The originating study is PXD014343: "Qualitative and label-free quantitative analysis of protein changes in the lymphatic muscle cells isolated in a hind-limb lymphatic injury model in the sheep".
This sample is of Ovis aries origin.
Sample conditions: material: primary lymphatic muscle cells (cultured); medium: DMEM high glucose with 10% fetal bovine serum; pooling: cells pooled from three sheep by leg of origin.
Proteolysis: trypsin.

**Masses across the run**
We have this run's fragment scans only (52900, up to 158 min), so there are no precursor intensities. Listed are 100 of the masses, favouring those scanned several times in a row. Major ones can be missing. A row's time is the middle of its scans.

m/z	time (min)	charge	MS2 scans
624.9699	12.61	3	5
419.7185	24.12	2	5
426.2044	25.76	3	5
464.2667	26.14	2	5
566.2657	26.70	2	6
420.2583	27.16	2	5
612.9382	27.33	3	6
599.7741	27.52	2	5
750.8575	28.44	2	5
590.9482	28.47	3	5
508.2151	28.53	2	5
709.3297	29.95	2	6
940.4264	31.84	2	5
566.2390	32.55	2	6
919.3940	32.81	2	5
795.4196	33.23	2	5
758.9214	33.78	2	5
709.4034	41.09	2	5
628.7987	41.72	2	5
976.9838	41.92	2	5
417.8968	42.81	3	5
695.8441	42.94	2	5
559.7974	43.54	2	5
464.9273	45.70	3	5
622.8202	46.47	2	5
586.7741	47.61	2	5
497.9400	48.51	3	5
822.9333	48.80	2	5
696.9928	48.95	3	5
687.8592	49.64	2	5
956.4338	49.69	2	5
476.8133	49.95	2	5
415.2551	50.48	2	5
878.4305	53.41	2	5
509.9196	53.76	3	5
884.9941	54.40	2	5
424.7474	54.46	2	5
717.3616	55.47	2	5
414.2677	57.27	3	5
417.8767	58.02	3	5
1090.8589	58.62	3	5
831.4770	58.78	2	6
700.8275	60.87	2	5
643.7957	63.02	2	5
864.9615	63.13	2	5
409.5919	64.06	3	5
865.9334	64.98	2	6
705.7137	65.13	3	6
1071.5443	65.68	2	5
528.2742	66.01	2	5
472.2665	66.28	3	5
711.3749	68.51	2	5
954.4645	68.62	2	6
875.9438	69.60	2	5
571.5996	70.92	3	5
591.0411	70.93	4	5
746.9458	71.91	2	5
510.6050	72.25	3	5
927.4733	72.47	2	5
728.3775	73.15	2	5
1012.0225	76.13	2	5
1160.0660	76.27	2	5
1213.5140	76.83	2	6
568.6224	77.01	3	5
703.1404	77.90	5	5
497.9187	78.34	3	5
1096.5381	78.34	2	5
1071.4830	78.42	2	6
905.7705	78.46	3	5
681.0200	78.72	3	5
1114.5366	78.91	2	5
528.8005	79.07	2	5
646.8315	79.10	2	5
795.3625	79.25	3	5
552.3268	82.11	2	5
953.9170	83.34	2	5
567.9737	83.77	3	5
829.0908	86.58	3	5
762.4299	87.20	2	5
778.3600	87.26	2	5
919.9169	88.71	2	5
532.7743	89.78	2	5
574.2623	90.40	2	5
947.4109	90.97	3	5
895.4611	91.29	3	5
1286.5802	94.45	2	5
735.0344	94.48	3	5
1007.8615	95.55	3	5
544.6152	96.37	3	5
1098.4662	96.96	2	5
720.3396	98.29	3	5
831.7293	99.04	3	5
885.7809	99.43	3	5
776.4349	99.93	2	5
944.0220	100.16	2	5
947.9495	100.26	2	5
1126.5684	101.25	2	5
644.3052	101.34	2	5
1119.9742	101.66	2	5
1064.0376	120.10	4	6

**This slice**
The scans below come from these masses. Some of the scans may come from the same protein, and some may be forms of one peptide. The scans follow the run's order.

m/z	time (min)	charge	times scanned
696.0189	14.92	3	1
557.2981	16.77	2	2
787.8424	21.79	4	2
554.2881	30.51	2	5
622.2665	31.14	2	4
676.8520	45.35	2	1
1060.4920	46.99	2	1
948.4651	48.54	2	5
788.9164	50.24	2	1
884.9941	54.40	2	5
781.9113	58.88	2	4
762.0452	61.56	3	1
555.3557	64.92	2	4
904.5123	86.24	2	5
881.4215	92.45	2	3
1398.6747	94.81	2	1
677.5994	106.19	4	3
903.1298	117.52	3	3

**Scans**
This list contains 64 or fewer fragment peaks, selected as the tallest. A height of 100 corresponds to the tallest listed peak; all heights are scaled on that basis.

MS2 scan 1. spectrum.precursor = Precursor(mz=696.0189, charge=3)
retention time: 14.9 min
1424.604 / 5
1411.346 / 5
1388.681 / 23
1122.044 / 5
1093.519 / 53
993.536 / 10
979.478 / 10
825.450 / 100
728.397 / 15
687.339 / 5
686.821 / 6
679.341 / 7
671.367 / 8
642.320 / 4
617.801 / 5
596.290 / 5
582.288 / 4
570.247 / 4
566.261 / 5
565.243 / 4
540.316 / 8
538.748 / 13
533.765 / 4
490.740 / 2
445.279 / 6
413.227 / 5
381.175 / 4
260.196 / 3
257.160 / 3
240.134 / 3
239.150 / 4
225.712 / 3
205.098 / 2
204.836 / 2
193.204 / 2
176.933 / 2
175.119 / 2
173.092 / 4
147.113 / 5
Proposed sequence: KQQQQSHNNPAPGPEGQLK (0.99)
From: Nucleobindin 1 (NUCB1, A0AC11C492)
Fragment annotation: [(147.113, "y1"), (239.150, "b2-H2O"), (240.134, "b2-NH3"), (257.160, "b2"), (260.196, "y2"), (381.175, "internal-PGPE"), (413.227, "y8^2+"), (445.279, "y4"), (538.748, "b9-NH3^2+"), (566.261, "internal-PGPEGQ"), (671.367, "y6"), (728.397, "y7"), (825.450, "y8"), (979.478, "b8"), (993.536, "y10"), (1093.519, "b9")]

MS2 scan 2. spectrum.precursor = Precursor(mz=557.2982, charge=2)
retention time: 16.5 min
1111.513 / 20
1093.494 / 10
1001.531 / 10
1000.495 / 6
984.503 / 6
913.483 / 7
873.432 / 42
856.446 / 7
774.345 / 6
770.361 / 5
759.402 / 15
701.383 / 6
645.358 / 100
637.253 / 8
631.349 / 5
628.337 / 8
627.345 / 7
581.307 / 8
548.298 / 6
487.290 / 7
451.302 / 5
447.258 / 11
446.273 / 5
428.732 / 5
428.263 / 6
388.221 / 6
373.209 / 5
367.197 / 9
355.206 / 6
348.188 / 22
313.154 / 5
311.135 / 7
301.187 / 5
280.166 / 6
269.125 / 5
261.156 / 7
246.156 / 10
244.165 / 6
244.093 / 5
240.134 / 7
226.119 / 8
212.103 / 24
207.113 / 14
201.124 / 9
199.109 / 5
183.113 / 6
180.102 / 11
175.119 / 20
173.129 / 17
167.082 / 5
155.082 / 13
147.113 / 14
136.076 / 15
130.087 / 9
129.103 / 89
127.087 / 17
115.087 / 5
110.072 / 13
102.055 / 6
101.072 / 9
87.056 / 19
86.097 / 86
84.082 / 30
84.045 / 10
Proposed sequence: LSGPNPTVSNK (0.99)
From: Thy-1 cell surface antigen (THY1, A0AC11BV37)
Fragment annotation: [(84.082, "imm. K-NH3"), (86.097, "imm. L/I"), (87.056, "imm. N"), (129.103, "y1-H2O"), (130.087, "y1-NH3"), (147.113, "y1"), (173.129, "a2"), (183.113, "b2-H2O"), (201.124, "b2"), (240.134, "b3-H2O"), (261.156, "y2"), (269.125, "internal-GPN"), (313.154, "internal-NPT"), (348.188, "y3"), (428.732, "y8^2+"), (447.258, "y4"), (548.298, "y5"), (627.345, "y6-H2O"), (628.337, "y6-NH3"), (645.358, "y6"), (759.402, "y7"), (856.446, "y8"), (913.483, "y9"), (1000.495, "y10")]

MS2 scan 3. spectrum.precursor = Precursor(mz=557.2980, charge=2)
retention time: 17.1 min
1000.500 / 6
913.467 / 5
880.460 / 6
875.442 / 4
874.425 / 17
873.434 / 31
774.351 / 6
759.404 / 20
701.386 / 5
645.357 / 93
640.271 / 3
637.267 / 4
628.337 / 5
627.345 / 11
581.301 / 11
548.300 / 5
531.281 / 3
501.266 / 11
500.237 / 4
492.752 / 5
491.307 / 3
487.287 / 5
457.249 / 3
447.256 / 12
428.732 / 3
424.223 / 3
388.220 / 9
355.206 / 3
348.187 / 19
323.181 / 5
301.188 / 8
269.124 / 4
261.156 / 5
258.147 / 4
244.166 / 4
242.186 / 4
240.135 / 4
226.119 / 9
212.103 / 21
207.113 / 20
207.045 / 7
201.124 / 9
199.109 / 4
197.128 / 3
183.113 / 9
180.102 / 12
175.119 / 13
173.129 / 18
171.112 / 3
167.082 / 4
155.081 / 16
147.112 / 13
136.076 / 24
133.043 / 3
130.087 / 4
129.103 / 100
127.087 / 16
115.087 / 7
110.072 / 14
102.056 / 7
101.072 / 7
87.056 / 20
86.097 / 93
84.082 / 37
The same precursor as scan 2. The peaks in common include that scan's y3, y4, y5, y6, y7, y8^2+, y9 and y10.
Proposed sequence: LSGPNPTVSNK (0.99)
From: Thy-1 cell surface antigen (THY1, A0AC11BV37)
Fragment annotation: [(84.082, "imm. K-NH3"), (86.097, "imm. L/I"), (87.056, "imm. N"), (127.087, "internal-GP-CO"), (129.103, "y1-H2O"), (130.087, "y1-NH3"), (147.112, "y1"), (155.081, "internal-GP"), (171.112, "internal-PT-CO"), (173.129, "a2"), (183.113, "b2-H2O"), (199.109, "internal-PT"), (201.124, "b2"), (212.103, "internal-PN"), (240.135, "b3-H2O"), (258.147, "b3"), (261.156, "y2"), (269.124, "internal-GPN"), (323.181, "y6^2+"), (348.187, "y3"), (428.732, "y8^2+"), (447.256, "y4"), (457.249, "y9^2+"), (531.281, "y5-NH3"), (548.300, "y5"), (627.345, "y6-H2O"), (628.337, "y6-NH3"), (645.357, "y6"), (759.404, "y7"), (913.467, "y9"), (1000.500, "y10")]

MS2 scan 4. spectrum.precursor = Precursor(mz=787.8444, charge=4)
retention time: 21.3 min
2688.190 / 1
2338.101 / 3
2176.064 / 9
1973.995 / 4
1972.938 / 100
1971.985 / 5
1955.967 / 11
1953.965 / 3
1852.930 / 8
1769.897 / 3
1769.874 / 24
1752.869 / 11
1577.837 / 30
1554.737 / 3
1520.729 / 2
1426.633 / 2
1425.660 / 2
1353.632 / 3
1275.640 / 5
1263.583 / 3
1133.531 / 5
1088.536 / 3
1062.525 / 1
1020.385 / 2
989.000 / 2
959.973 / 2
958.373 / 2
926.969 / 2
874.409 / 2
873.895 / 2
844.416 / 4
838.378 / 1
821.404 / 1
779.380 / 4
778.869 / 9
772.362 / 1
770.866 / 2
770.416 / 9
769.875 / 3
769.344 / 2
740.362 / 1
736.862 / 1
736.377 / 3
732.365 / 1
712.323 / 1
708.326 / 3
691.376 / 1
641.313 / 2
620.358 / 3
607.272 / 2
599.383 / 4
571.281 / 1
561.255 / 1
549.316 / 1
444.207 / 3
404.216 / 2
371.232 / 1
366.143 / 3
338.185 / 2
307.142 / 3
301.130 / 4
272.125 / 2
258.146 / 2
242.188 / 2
Proposed sequence: HPQEFQVIYDTGSSDC[Carbamidomethyl]YTSWFRHC[Carbamidomethyl]K (0.60)
From: Peptidase A1 domain-containing protein (JEQ12_011099, A0A835ZUK0), if the peptide is right
Fragment annotation: [(307.142, "y2"), (444.207, "y3"), (708.326, "b12^2+"), (1426.633, "y10-H2O"), (2688.190, "b22-NH3")]

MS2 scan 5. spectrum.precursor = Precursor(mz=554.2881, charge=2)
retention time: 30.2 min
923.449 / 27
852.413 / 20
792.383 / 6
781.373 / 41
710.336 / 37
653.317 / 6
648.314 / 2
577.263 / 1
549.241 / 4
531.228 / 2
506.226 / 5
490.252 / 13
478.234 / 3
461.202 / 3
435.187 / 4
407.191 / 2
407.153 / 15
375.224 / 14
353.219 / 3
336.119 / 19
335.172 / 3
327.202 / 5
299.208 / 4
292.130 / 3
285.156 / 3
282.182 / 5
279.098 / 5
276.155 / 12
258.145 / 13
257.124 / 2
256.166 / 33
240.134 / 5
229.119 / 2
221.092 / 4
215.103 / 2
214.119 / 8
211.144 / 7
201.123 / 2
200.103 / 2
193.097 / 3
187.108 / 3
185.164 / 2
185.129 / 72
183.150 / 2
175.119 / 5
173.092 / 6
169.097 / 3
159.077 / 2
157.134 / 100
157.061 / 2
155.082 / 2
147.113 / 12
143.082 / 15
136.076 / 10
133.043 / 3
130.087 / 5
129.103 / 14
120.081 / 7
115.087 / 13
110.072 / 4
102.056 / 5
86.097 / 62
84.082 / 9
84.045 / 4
Proposed sequence: ALAAAGYDVEK (0.99)
From: H1.2 linker histone, cluster member (H1-2, A0AC11B3Q2)
Fragment annotation: [(84.045, "imm. E-H2O"), (84.082, "imm. K-NH3"), (86.097, "imm. L/I"), (102.056, "imm. E"), (115.087, "internal-AA-CO"), (129.103, "y1-H2O"), (130.087, "y1-NH3"), (136.076, "imm. Y"), (143.082, "internal-AA"), (147.113, "y1"), (157.134, "a2"), (185.129, "b2"), (187.108, "internal-DV-CO"), (193.097, "internal-GY-CO"), (200.103, "internal-AAG"), (201.123, "internal-VE-CO"), (214.119, "internal-AAA"), (215.103, "internal-DV"), (221.092, "internal-GY"), (229.119, "internal-VE"), (256.166, "b3"), (258.145, "y2-H2O"), (276.155, "y2"), (279.098, "internal-YD"), (292.130, "internal-AGY"), (299.208, "a4"), (327.202, "b4"), (336.119, "internal-GYD"), (375.224, "y3"), (407.153, "internal-AGYD"), (435.187, "internal-GYDV"), (490.252, "y4"), (653.317, "y5"), (710.336, "y6"), (781.373, "y7"), (852.413, "y8"), (923.449, "y9")]

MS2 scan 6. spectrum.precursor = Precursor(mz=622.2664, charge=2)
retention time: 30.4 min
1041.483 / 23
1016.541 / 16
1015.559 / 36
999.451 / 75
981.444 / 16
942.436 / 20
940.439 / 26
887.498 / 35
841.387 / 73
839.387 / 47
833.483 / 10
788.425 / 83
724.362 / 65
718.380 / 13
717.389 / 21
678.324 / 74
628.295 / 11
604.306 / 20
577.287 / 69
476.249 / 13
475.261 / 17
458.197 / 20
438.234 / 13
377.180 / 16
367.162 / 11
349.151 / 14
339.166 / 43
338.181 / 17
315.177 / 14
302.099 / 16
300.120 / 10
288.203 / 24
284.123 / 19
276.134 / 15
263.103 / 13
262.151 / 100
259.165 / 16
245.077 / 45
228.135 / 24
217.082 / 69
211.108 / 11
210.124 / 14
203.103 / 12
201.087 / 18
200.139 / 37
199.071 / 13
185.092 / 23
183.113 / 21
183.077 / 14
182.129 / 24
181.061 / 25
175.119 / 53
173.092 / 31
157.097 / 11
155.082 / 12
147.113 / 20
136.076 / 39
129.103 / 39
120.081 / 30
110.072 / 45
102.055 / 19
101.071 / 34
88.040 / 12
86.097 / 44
Proposed sequence: DEGTYTC[Carbamidomethyl]ELR (0.99)
From: Thy-1 cell surface antigen (THY1, A0AC11BV37)
Fragment annotation: [(86.097, "imm. L/I"), (88.040, "a1"), (102.055, "imm. E"), (136.076, "imm. Y"), (175.119, "y1"), (217.082, "a2"), (245.077, "b2"), (288.203, "y2"), (302.099, "b3"), (678.324, "y5"), (841.387, "y6"), (942.436, "y7"), (981.444, "y8-H2O"), (999.451, "y8")]
Probably co-isolated: QVQVALETAQR (2+), giving b2 228.135, y4 475.261, y5 604.306, y6 717.389, y7 788.425, y8 887.498, y9 1015.559

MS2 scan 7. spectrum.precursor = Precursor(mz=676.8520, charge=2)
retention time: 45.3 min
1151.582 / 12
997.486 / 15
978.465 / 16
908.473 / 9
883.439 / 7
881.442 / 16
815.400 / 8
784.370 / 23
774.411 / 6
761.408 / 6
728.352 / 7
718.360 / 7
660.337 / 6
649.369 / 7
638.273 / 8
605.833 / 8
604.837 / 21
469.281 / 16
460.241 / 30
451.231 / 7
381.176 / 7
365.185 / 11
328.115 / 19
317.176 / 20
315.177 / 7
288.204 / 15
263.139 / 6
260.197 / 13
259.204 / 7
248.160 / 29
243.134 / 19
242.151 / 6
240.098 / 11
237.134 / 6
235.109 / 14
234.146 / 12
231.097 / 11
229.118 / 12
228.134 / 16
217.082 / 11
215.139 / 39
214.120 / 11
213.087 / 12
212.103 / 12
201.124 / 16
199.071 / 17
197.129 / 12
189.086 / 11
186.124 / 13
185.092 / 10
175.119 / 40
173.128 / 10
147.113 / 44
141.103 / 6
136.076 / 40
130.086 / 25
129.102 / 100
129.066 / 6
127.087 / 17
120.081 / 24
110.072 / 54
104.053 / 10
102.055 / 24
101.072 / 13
Proposed sequence: ELLNVGQEHWK (0.99)
From: Sorting nexin (JEQ12_018966, A0A836AAV1)
Fragment annotation: [(101.072, "imm. Q"), (102.055, "a1"), (110.072, "imm. H"), (129.102, "y1-H2O"), (130.086, "y1-NH3"), (147.113, "y1"), (215.139, "a2"), (243.134, "b2"), (784.370, "y6"), (883.439, "b8"), (997.486, "y8")]

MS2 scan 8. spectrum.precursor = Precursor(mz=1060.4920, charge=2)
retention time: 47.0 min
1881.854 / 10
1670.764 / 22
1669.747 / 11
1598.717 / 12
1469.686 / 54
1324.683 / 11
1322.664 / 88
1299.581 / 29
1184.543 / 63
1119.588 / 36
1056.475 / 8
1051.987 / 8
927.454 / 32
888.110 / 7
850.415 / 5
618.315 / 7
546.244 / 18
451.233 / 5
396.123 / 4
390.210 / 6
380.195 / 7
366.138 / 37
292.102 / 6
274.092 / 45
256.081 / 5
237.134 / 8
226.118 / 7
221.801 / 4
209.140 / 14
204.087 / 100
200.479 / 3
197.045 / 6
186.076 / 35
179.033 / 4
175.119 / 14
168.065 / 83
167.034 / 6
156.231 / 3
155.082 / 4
Proposed sequence: APGPQAEGLDGAEGPNLGPC[Carbamidomethyl]GR (0.90)
From: Fibronectin type-III domain-containing protein (JEQ12_011144, A0A835ZUL8)
Fragment annotation: [(175.119, "y1"), (226.118, "b3"), (380.195, "internal-PGPQ"), (451.233, "b5"), (546.244, "y5"), (927.454, "y9"), (1051.987, "p-NH3^2+"), (1056.475, "y10"), (1184.543, "y12"), (1299.581, "y13"), (1469.686, "y15"), (1598.717, "y16"), (1669.747, "y17")]

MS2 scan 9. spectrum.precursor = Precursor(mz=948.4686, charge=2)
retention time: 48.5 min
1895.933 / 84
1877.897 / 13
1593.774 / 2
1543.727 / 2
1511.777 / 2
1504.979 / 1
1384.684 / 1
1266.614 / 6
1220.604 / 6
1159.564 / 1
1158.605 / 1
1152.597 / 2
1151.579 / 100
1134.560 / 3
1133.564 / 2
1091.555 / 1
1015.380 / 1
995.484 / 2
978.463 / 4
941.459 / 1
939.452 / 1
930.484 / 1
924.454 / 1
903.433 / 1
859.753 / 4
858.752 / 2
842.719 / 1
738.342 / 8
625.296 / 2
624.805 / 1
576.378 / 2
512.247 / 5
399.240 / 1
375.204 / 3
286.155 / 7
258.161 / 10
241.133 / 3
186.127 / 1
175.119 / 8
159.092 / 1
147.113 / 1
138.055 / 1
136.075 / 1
Proposed sequence: WVLSGSN[Deamidated]GVTRPEYSSR (0.99)
From: Thy-1 cell surface antigen (THY1, A0AC11BV37)
Fragment annotation: [(136.075, "imm. Y"), (159.092, "imm. W"), (175.119, "y1"), (258.161, "a2"), (286.155, "b2"), (399.240, "b3"), (512.247, "y4"), (624.805, "y11-H2O^2+"), (625.296, "y11-NH3^2+"), (738.342, "y6"), (939.452, "p-H2O^2+"), (978.463, "y8-NH3"), (995.484, "y8"), (1133.564, "y10-H2O"), (1134.560, "y10-NH3"), (1151.579, "y10"), (1266.614, "y11"), (1384.684, "b13"), (1895.933, "p")]

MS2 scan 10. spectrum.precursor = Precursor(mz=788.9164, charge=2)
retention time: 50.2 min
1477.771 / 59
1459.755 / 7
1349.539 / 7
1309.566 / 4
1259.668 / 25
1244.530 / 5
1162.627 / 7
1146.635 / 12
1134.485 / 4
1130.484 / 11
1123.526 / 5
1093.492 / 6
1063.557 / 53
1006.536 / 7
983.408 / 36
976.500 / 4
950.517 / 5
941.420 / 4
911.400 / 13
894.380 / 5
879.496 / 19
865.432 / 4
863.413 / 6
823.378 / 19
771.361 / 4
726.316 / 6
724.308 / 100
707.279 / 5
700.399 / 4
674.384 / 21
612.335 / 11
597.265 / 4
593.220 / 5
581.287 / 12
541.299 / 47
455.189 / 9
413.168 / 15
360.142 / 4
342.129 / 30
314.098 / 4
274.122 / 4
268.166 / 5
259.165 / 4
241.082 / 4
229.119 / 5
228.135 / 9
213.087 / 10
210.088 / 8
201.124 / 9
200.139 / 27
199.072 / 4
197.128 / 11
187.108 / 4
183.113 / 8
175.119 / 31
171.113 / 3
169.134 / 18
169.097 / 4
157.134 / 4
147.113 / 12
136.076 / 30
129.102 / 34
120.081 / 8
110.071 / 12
Proposed sequence: [Acetyl]-SETAPVAPAVAPPAEK (0.90)
From: H1.2 linker histone, cluster member (H1-2, A0AC11B3Q2)
Fragment annotation: [(129.102, "y1-H2O"), (147.113, "y1"), (241.082, "b2-H2O"), (342.129, "b3-H2O"), (360.142, "b3"), (413.168, "b4-H2O"), (541.299, "y5"), (612.335, "y6"), (879.496, "y9"), (950.517, "y10"), (1146.635, "y12")]
Probably co-isolated: DSENFC[Carbamidomethyl]VPC[Carbamidomethyl]YER (2+), giving y1 175.119, b5 593.220, y5 724.308, y6 823.378, y7 983.408

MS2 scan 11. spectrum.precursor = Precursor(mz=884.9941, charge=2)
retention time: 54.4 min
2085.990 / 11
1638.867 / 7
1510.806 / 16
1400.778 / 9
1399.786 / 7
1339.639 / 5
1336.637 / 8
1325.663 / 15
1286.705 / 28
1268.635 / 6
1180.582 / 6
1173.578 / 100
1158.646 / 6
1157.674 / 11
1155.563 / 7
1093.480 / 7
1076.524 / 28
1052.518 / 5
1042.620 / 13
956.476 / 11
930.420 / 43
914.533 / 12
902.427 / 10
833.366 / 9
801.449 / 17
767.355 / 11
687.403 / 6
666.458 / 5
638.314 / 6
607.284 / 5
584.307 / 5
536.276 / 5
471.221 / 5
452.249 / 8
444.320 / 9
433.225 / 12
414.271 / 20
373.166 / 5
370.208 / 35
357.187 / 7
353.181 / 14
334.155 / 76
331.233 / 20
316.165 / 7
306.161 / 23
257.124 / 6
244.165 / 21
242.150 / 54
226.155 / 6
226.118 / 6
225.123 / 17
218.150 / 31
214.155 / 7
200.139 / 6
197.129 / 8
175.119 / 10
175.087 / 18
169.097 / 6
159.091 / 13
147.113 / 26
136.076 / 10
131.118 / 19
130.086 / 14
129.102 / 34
Proposed sequence: LQQLEDKLNNELLAK (0.99)
From: Alpha-1-antiproteinase (SERPINA1, P34955, Bos taurus), a common contaminant
Fragment annotation: [(129.102, "y1-H2O"), (130.086, "y1-NH3"), (147.113, "y1"), (200.139, "y2-H2O"), (214.155, "a2"), (218.150, "y2"), (225.123, "b2-NH3"), (242.150, "b2"), (331.233, "y3"), (353.181, "b3-NH3"), (370.208, "b3"), (444.320, "y4"), (471.221, "internal-LNNE"), (687.403, "y6"), (801.449, "y7"), (914.533, "y8"), (1042.620, "y9"), (1157.674, "y10"), (1286.705, "y11"), (1325.663, "b11"), (1399.786, "y12"), (1400.778, "y12 13C"), (1510.806, "y13-NH3"), (1638.867, "y14-NH3")]

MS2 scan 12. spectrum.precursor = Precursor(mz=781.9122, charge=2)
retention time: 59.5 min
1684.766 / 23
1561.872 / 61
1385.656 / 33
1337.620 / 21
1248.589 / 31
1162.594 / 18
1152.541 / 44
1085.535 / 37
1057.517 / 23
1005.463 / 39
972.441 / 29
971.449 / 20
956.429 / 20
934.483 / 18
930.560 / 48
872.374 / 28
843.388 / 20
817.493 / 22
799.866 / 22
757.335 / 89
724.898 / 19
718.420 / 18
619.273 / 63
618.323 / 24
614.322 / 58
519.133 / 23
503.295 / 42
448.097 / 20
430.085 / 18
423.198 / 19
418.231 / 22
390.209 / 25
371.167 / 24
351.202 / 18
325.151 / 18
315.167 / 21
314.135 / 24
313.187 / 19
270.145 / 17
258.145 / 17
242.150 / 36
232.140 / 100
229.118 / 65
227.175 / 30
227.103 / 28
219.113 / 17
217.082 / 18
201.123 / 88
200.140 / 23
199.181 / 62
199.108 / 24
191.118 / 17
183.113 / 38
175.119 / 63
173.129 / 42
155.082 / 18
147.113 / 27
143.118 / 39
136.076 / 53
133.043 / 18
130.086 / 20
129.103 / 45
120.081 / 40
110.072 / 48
Proposed sequence: VTSLTAC[Carbamidomethyl]LVN[Deamidated]QSLR (0.80)
From: Thy-1 cell surface antigen (THY1, A0AC11BV37), if the peptide is right
Fragment annotation: [(133.043, "imm. C(cam)"), (173.129, "a2"), (175.119, "y1"), (183.113, "b2-H2O"), (201.123, "b2"), (270.145, "b3-H2O"), (503.295, "y4"), (618.323, "y5"), (1162.594, "y10")]

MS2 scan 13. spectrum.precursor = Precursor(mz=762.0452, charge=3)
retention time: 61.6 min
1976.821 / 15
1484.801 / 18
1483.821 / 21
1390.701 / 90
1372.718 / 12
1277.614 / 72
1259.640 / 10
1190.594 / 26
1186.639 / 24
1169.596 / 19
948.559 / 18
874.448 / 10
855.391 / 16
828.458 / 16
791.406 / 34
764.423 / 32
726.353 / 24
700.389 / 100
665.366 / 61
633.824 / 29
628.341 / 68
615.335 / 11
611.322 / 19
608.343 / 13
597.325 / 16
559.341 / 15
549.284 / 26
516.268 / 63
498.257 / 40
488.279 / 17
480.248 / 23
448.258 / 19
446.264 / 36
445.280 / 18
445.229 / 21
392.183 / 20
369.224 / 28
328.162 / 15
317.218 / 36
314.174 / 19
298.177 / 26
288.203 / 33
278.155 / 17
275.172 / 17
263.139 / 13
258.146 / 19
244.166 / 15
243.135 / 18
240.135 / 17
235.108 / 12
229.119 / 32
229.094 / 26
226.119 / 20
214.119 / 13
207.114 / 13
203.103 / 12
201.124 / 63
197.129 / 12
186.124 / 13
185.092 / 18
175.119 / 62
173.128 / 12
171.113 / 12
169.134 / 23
Proposed sequence: AGPAAC[Carbamidomethyl]LC[Carbamidomethyl]PSLSSALQPPHPPR (0.90)
From: Fibronectin type-III domain-containing protein (JEQ12_011144, A0A835ZUL8)
Fragment annotation: [(175.119, "y1"), (226.119, "b3"), (369.224, "y3"), (700.389, "y6"), (828.458, "y7"), (1169.596, "y11-NH3"), (1186.639, "y11"), (1483.821, "y14")]
Probably co-isolated: KGVYYDENC[Carbamidomethyl]NSDNLNHAVLAVGYGIQK (4+), giving b2 186.124, y2 275.172, y4 445.280, b4 448.258, y5 608.343, b5 611.322, y6 665.366, b7 855.391, y9 948.559

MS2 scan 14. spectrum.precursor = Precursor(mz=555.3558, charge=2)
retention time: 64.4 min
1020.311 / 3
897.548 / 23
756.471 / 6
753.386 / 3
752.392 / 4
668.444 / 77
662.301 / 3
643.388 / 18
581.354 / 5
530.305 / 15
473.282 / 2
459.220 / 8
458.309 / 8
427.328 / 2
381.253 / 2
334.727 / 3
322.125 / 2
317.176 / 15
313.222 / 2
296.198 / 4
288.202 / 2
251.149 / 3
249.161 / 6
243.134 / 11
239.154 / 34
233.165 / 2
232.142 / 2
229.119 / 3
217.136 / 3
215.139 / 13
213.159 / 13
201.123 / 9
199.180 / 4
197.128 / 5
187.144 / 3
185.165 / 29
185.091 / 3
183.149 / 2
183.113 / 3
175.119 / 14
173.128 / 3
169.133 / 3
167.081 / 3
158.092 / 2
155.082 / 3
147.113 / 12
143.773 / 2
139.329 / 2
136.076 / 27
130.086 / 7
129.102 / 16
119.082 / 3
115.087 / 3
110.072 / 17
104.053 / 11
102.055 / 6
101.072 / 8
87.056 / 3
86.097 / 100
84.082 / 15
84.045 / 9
Proposed sequence: VLTQPLGLLR (0.98)
From: Uncharacterized protein (MYADM, A0AC11DUJ9)
Fragment annotation: [(84.045, "imm. Q-NH3"), (86.097, "imm. L/I"), (101.072, "imm. Q"), (158.092, "y1-NH3"), (175.119, "y1"), (185.165, "a2"), (187.144, "internal-LT-CO"), (197.128, "internal-LT-H2O"), (213.159, "b2"), (215.139, "internal-LT"), (288.202, "y2"), (296.198, "b3-H2O"), (334.727, "y6^2+"), (458.309, "y4"), (668.444, "y6"), (897.548, "y8")]

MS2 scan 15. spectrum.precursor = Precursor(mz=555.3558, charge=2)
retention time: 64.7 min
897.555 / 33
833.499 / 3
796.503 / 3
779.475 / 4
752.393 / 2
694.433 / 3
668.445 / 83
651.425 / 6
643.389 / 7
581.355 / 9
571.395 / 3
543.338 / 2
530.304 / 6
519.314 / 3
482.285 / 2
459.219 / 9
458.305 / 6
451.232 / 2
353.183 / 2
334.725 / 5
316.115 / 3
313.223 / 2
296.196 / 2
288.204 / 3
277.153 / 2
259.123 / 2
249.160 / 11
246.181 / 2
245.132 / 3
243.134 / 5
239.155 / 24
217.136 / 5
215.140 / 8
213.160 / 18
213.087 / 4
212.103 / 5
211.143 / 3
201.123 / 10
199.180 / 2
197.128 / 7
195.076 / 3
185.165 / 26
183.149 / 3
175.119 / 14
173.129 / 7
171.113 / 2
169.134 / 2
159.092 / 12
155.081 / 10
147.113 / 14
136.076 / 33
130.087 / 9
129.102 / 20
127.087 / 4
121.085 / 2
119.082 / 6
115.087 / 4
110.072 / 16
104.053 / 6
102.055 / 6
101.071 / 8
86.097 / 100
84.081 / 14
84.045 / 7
The same precursor as scan 14 and at about the same time. The peaks in common include that scan's b2, y1, y2, y4, y6, y6^2+ and y8.
Proposed sequence: VLTQPLGLLR (0.99)
From: Uncharacterized protein (MYADM, A0AC11DUJ9)
Fragment annotation: [(84.045, "imm. Q-NH3"), (86.097, "imm. L/I"), (101.071, "imm. Q"), (171.113, "internal-LG"), (175.119, "y1"), (183.149, "internal-PL-CO"), (185.165, "a2"), (197.128, "internal-LT-H2O"), (211.143, "internal-PL"), (213.160, "b2"), (215.140, "internal-LT"), (288.204, "y2"), (296.196, "b3-H2O"), (334.725, "y6^2+"), (458.305, "y4"), (571.395, "y5"), (651.425, "y6-NH3"), (668.445, "y6"), (779.475, "y7-NH3"), (796.503, "y7"), (897.555, "y8")]

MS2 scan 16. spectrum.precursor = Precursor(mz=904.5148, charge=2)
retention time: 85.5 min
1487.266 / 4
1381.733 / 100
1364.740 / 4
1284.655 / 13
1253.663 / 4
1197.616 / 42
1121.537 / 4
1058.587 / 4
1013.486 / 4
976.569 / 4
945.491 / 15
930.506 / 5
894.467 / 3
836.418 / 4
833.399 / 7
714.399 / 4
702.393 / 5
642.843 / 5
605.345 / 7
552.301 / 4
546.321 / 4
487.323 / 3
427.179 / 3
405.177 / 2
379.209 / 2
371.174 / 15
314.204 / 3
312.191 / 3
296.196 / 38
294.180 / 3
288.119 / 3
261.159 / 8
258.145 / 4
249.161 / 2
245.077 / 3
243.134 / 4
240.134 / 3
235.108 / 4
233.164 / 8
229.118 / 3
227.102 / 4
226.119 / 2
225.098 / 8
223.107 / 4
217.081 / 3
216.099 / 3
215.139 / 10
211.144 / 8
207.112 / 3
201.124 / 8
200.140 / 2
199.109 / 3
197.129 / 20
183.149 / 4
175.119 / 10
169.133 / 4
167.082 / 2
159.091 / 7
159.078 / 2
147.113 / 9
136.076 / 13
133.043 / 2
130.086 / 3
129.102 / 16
Proposed sequence: LTVLPPELGNLDLTGQK (0.99)
From: Cubilin (JEQ12_004195, A0A836A572)
Fragment annotation: [(129.102, "y1-H2O"), (130.086, "y1-NH3"), (147.113, "y1"), (159.078, "internal-TG"), (183.149, "internal-LP-CO"), (197.129, "b2-H2O"), (199.109, "internal-PE-CO"), (201.124, "internal-TV"), (211.144, "internal-LP"), (215.139, "b2"), (227.102, "internal-PE"), (229.118, "internal-LD"), (243.134, "internal-EL"), (258.145, "y2-NH3"), (296.196, "b3-H2O"), (314.204, "b3"), (546.321, "y5"), (642.843, "y12^2+"), (945.491, "y9"), (1058.587, "y10"), (1284.655, "y12"), (1381.733, "y13")]

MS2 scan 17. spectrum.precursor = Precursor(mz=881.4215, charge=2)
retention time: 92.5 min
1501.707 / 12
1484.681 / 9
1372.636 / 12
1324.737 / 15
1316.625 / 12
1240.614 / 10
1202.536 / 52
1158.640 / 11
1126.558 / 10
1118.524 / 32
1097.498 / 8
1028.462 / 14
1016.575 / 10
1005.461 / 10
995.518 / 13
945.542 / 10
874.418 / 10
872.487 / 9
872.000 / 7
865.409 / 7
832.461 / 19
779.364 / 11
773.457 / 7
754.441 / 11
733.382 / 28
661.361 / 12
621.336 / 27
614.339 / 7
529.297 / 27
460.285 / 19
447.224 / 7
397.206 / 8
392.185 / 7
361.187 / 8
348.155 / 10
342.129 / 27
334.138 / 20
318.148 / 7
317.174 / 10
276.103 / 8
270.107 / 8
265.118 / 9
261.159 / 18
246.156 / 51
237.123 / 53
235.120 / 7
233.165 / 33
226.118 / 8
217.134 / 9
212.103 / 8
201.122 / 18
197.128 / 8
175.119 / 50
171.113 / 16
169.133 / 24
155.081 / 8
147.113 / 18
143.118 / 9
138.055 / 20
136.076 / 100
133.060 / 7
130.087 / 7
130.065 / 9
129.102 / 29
Proposed sequence: IFGELSSYEDFLDAR (0.98)
From: Leucyl-cystinyl aminopeptidase (JEQ12_017118, A0A836AH39)
Fragment annotation: [(136.076, "imm. Y"), (175.119, "y1"), (233.165, "a2"), (246.156, "y2"), (261.159, "b2"), (334.138, "internal-FGE"), (361.187, "y3"), (447.224, "b4"), (621.336, "y5"), (865.409, "y7"), (1028.462, "y8"), (1097.498, "y9-H2O"), (1202.536, "y10")]

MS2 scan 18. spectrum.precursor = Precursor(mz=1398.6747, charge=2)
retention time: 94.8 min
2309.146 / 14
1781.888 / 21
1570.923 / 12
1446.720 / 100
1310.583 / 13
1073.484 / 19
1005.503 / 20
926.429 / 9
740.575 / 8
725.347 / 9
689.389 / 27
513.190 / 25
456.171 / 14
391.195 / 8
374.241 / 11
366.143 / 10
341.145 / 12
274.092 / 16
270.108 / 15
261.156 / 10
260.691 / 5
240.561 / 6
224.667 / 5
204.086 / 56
Proposed sequence: GPDQDIEFIYTAPSSAVC[Carbamidomethyl]GVSLDIGGK (0.90)
From: Metalloproteinase inhibitor 2 (JEQ12_002505, A0A6P9FRF3)
Fragment annotation: [(261.156, "y3"), (270.108, "b3"), (341.145, "internal-PDQ"), (374.241, "y4"), (456.171, "internal-PDQD"), (513.190, "b5"), (689.389, "y7"), (1005.503, "y10"), (1446.720, "y15"), (1781.888, "y18")]

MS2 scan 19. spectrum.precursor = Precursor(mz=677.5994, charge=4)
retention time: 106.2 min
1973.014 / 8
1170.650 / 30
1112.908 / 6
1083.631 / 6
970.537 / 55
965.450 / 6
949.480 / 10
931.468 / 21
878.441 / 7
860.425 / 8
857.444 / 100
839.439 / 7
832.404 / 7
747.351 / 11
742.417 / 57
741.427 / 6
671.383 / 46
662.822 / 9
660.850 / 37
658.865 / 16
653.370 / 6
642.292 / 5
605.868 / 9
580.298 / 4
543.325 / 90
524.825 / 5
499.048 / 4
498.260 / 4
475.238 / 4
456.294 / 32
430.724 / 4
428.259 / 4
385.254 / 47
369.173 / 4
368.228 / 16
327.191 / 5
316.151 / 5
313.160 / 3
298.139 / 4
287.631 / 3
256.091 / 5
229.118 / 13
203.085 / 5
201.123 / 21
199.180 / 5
Proposed sequence: VAGTWYSLAMAASDISLLDAQSAPLR (0.90)
From: Beta-lactoglobulin (LGB, P02754, Bos taurus), a common contaminant
Fragment annotation: [(201.123, "internal-SL"), (203.085, "internal-AM"), (229.118, "internal-DI"), (298.139, "internal-SDI-H2O"), (316.151, "internal-SDI"), (327.191, "y6-H2O^2+"), (368.228, "y3-NH3"), (385.254, "y3"), (456.294, "y4"), (543.325, "y5"), (653.370, "y6-H2O"), (671.383, "y6"), (742.417, "y7"), (747.351, "b7-H2O"), (839.439, "y8-H2O"), (857.444, "y8"), (860.425, "b8-H2O"), (878.441, "b8"), (931.468, "b9-H2O"), (949.480, "b9"), (970.537, "y9"), (1170.650, "y11")]

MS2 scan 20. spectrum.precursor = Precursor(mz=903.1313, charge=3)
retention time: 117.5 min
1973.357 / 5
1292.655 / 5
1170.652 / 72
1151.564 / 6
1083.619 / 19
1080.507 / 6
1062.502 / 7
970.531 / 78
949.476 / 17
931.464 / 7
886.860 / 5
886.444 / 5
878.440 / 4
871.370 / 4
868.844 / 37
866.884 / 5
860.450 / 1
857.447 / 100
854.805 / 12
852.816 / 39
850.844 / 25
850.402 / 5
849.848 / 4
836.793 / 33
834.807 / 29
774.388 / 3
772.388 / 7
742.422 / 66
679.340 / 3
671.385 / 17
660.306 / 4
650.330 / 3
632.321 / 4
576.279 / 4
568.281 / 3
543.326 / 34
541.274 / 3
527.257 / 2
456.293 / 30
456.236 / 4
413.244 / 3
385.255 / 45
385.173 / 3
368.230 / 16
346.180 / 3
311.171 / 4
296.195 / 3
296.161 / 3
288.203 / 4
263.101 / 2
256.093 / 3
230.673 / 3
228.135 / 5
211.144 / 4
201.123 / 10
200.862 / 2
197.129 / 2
The same neutral mass as scan 19, in a different charge state, but 11 min later. Shared peaks include scan 19's y3, y4, y5, y6, y7, y8, y9 and y11.
Proposed sequence: VAGTWYSLAMAASDISLLDAQSAPLR (0.99)
From: Beta-lactoglobulin (LGB, P02754, Bos taurus), a common contaminant
Fragment annotation: [(201.123, "internal-SL"), (211.144, "internal-PL"), (228.135, "b3"), (288.203, "y2"), (311.171, "b4-H2O"), (368.230, "y3-NH3"), (385.255, "y3"), (456.293, "y4"), (543.326, "y5"), (660.306, "b6-H2O"), (671.385, "y6"), (742.422, "y7"), (857.447, "y8"), (878.440, "b8"), (931.464, "b9-H2O"), (949.476, "b9"), (970.531, "y9"), (1062.502, "b10-H2O"), (1080.507, "b10"), (1083.619, "y10"), (1151.564, "b11"), (1170.652, "y11")]

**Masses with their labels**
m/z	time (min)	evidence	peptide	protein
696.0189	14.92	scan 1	KQQQQSHNNPAPGPEGQLK	NUCB1
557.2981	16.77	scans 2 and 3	LSGPNPTVSNK	THY1
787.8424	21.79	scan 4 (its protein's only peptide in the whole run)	HPQEFQVIYDTGSSDC[Carbamidomethyl]YTSWFRHC[Carbamidomethyl]K (uncertain)	Peptidase A1 domain-containing protein (A0A835ZUK0), if the peptide is right (rests on one peptide)
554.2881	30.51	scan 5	ALAAAGYDVEK	H1-2
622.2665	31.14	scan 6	DEGTYTC[Carbamidomethyl]ELR	THY1
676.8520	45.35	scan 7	ELLNVGQEHWK	Sorting nexin (A0A836AAV1)
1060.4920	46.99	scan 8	APGPQAEGLDGAEGPNLGPC[Carbamidomethyl]GR	Fibronectin type-III domain-containing protein (A0A835ZUL8)
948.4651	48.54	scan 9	WVLSGSN[Deamidated]GVTRPEYSSR	THY1
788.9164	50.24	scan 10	[Acetyl]-SETAPVAPAVAPPAEK	H1-2
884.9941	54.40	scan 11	LQQLEDKLNNELLAK	SERPINA1 of Bos taurus, a contaminant
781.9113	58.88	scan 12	VTSLTAC[Carbamidomethyl]LVN[Deamidated]QSLR (uncertain)	THY1, if the peptide is right
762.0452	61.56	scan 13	AGPAAC[Carbamidomethyl]LC[Carbamidomethyl]PSLSSALQPPHPPR	Fibronectin type-III domain-containing protein (A0A835ZUL8)
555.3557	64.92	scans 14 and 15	VLTQPLGLLR	MYADM
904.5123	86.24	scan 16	LTVLPPELGNLDLTGQK	Cubilin (A0A836A572)
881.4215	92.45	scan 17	IFGELSSYEDFLDAR	Leucyl-cystinyl aminopeptidase (A0A836AH39)
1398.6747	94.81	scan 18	GPDQDIEFIYTAPSSAVC[Carbamidomethyl]GVSLDIGGK	Metalloproteinase inhibitor 2 (A0A6P9FRF3)
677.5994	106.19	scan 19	VAGTWYSLAMAASDISLLDAQSAPLR	LGB of Bos taurus, a contaminant
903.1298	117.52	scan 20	VAGTWYSLAMAASDISLLDAQSAPLR	LGB of Bos taurus, a contaminant

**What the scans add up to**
- Scans 2, 3, 6 and 9: 3 peptides of Thy-1 cell surface antigen (THY1, A0AC11BV37). These scans cover residues 61-77 and 98-118 of its 176 residues. Scan 12 may belong here too.
- Scans 5 and 10: 2 peptides of H1.2 linker histone, cluster member (H1-2, A0AC11B3Q2). These scans cover residues 2-17 and 65-75 of its 229 residues.
- Scans 8 and 13: 2 peptides of Fibronectin type-III domain-containing protein (JEQ12_011144, A0A835ZUL8). These scans cover residues 62-83 and 160-181 of its 233 residues.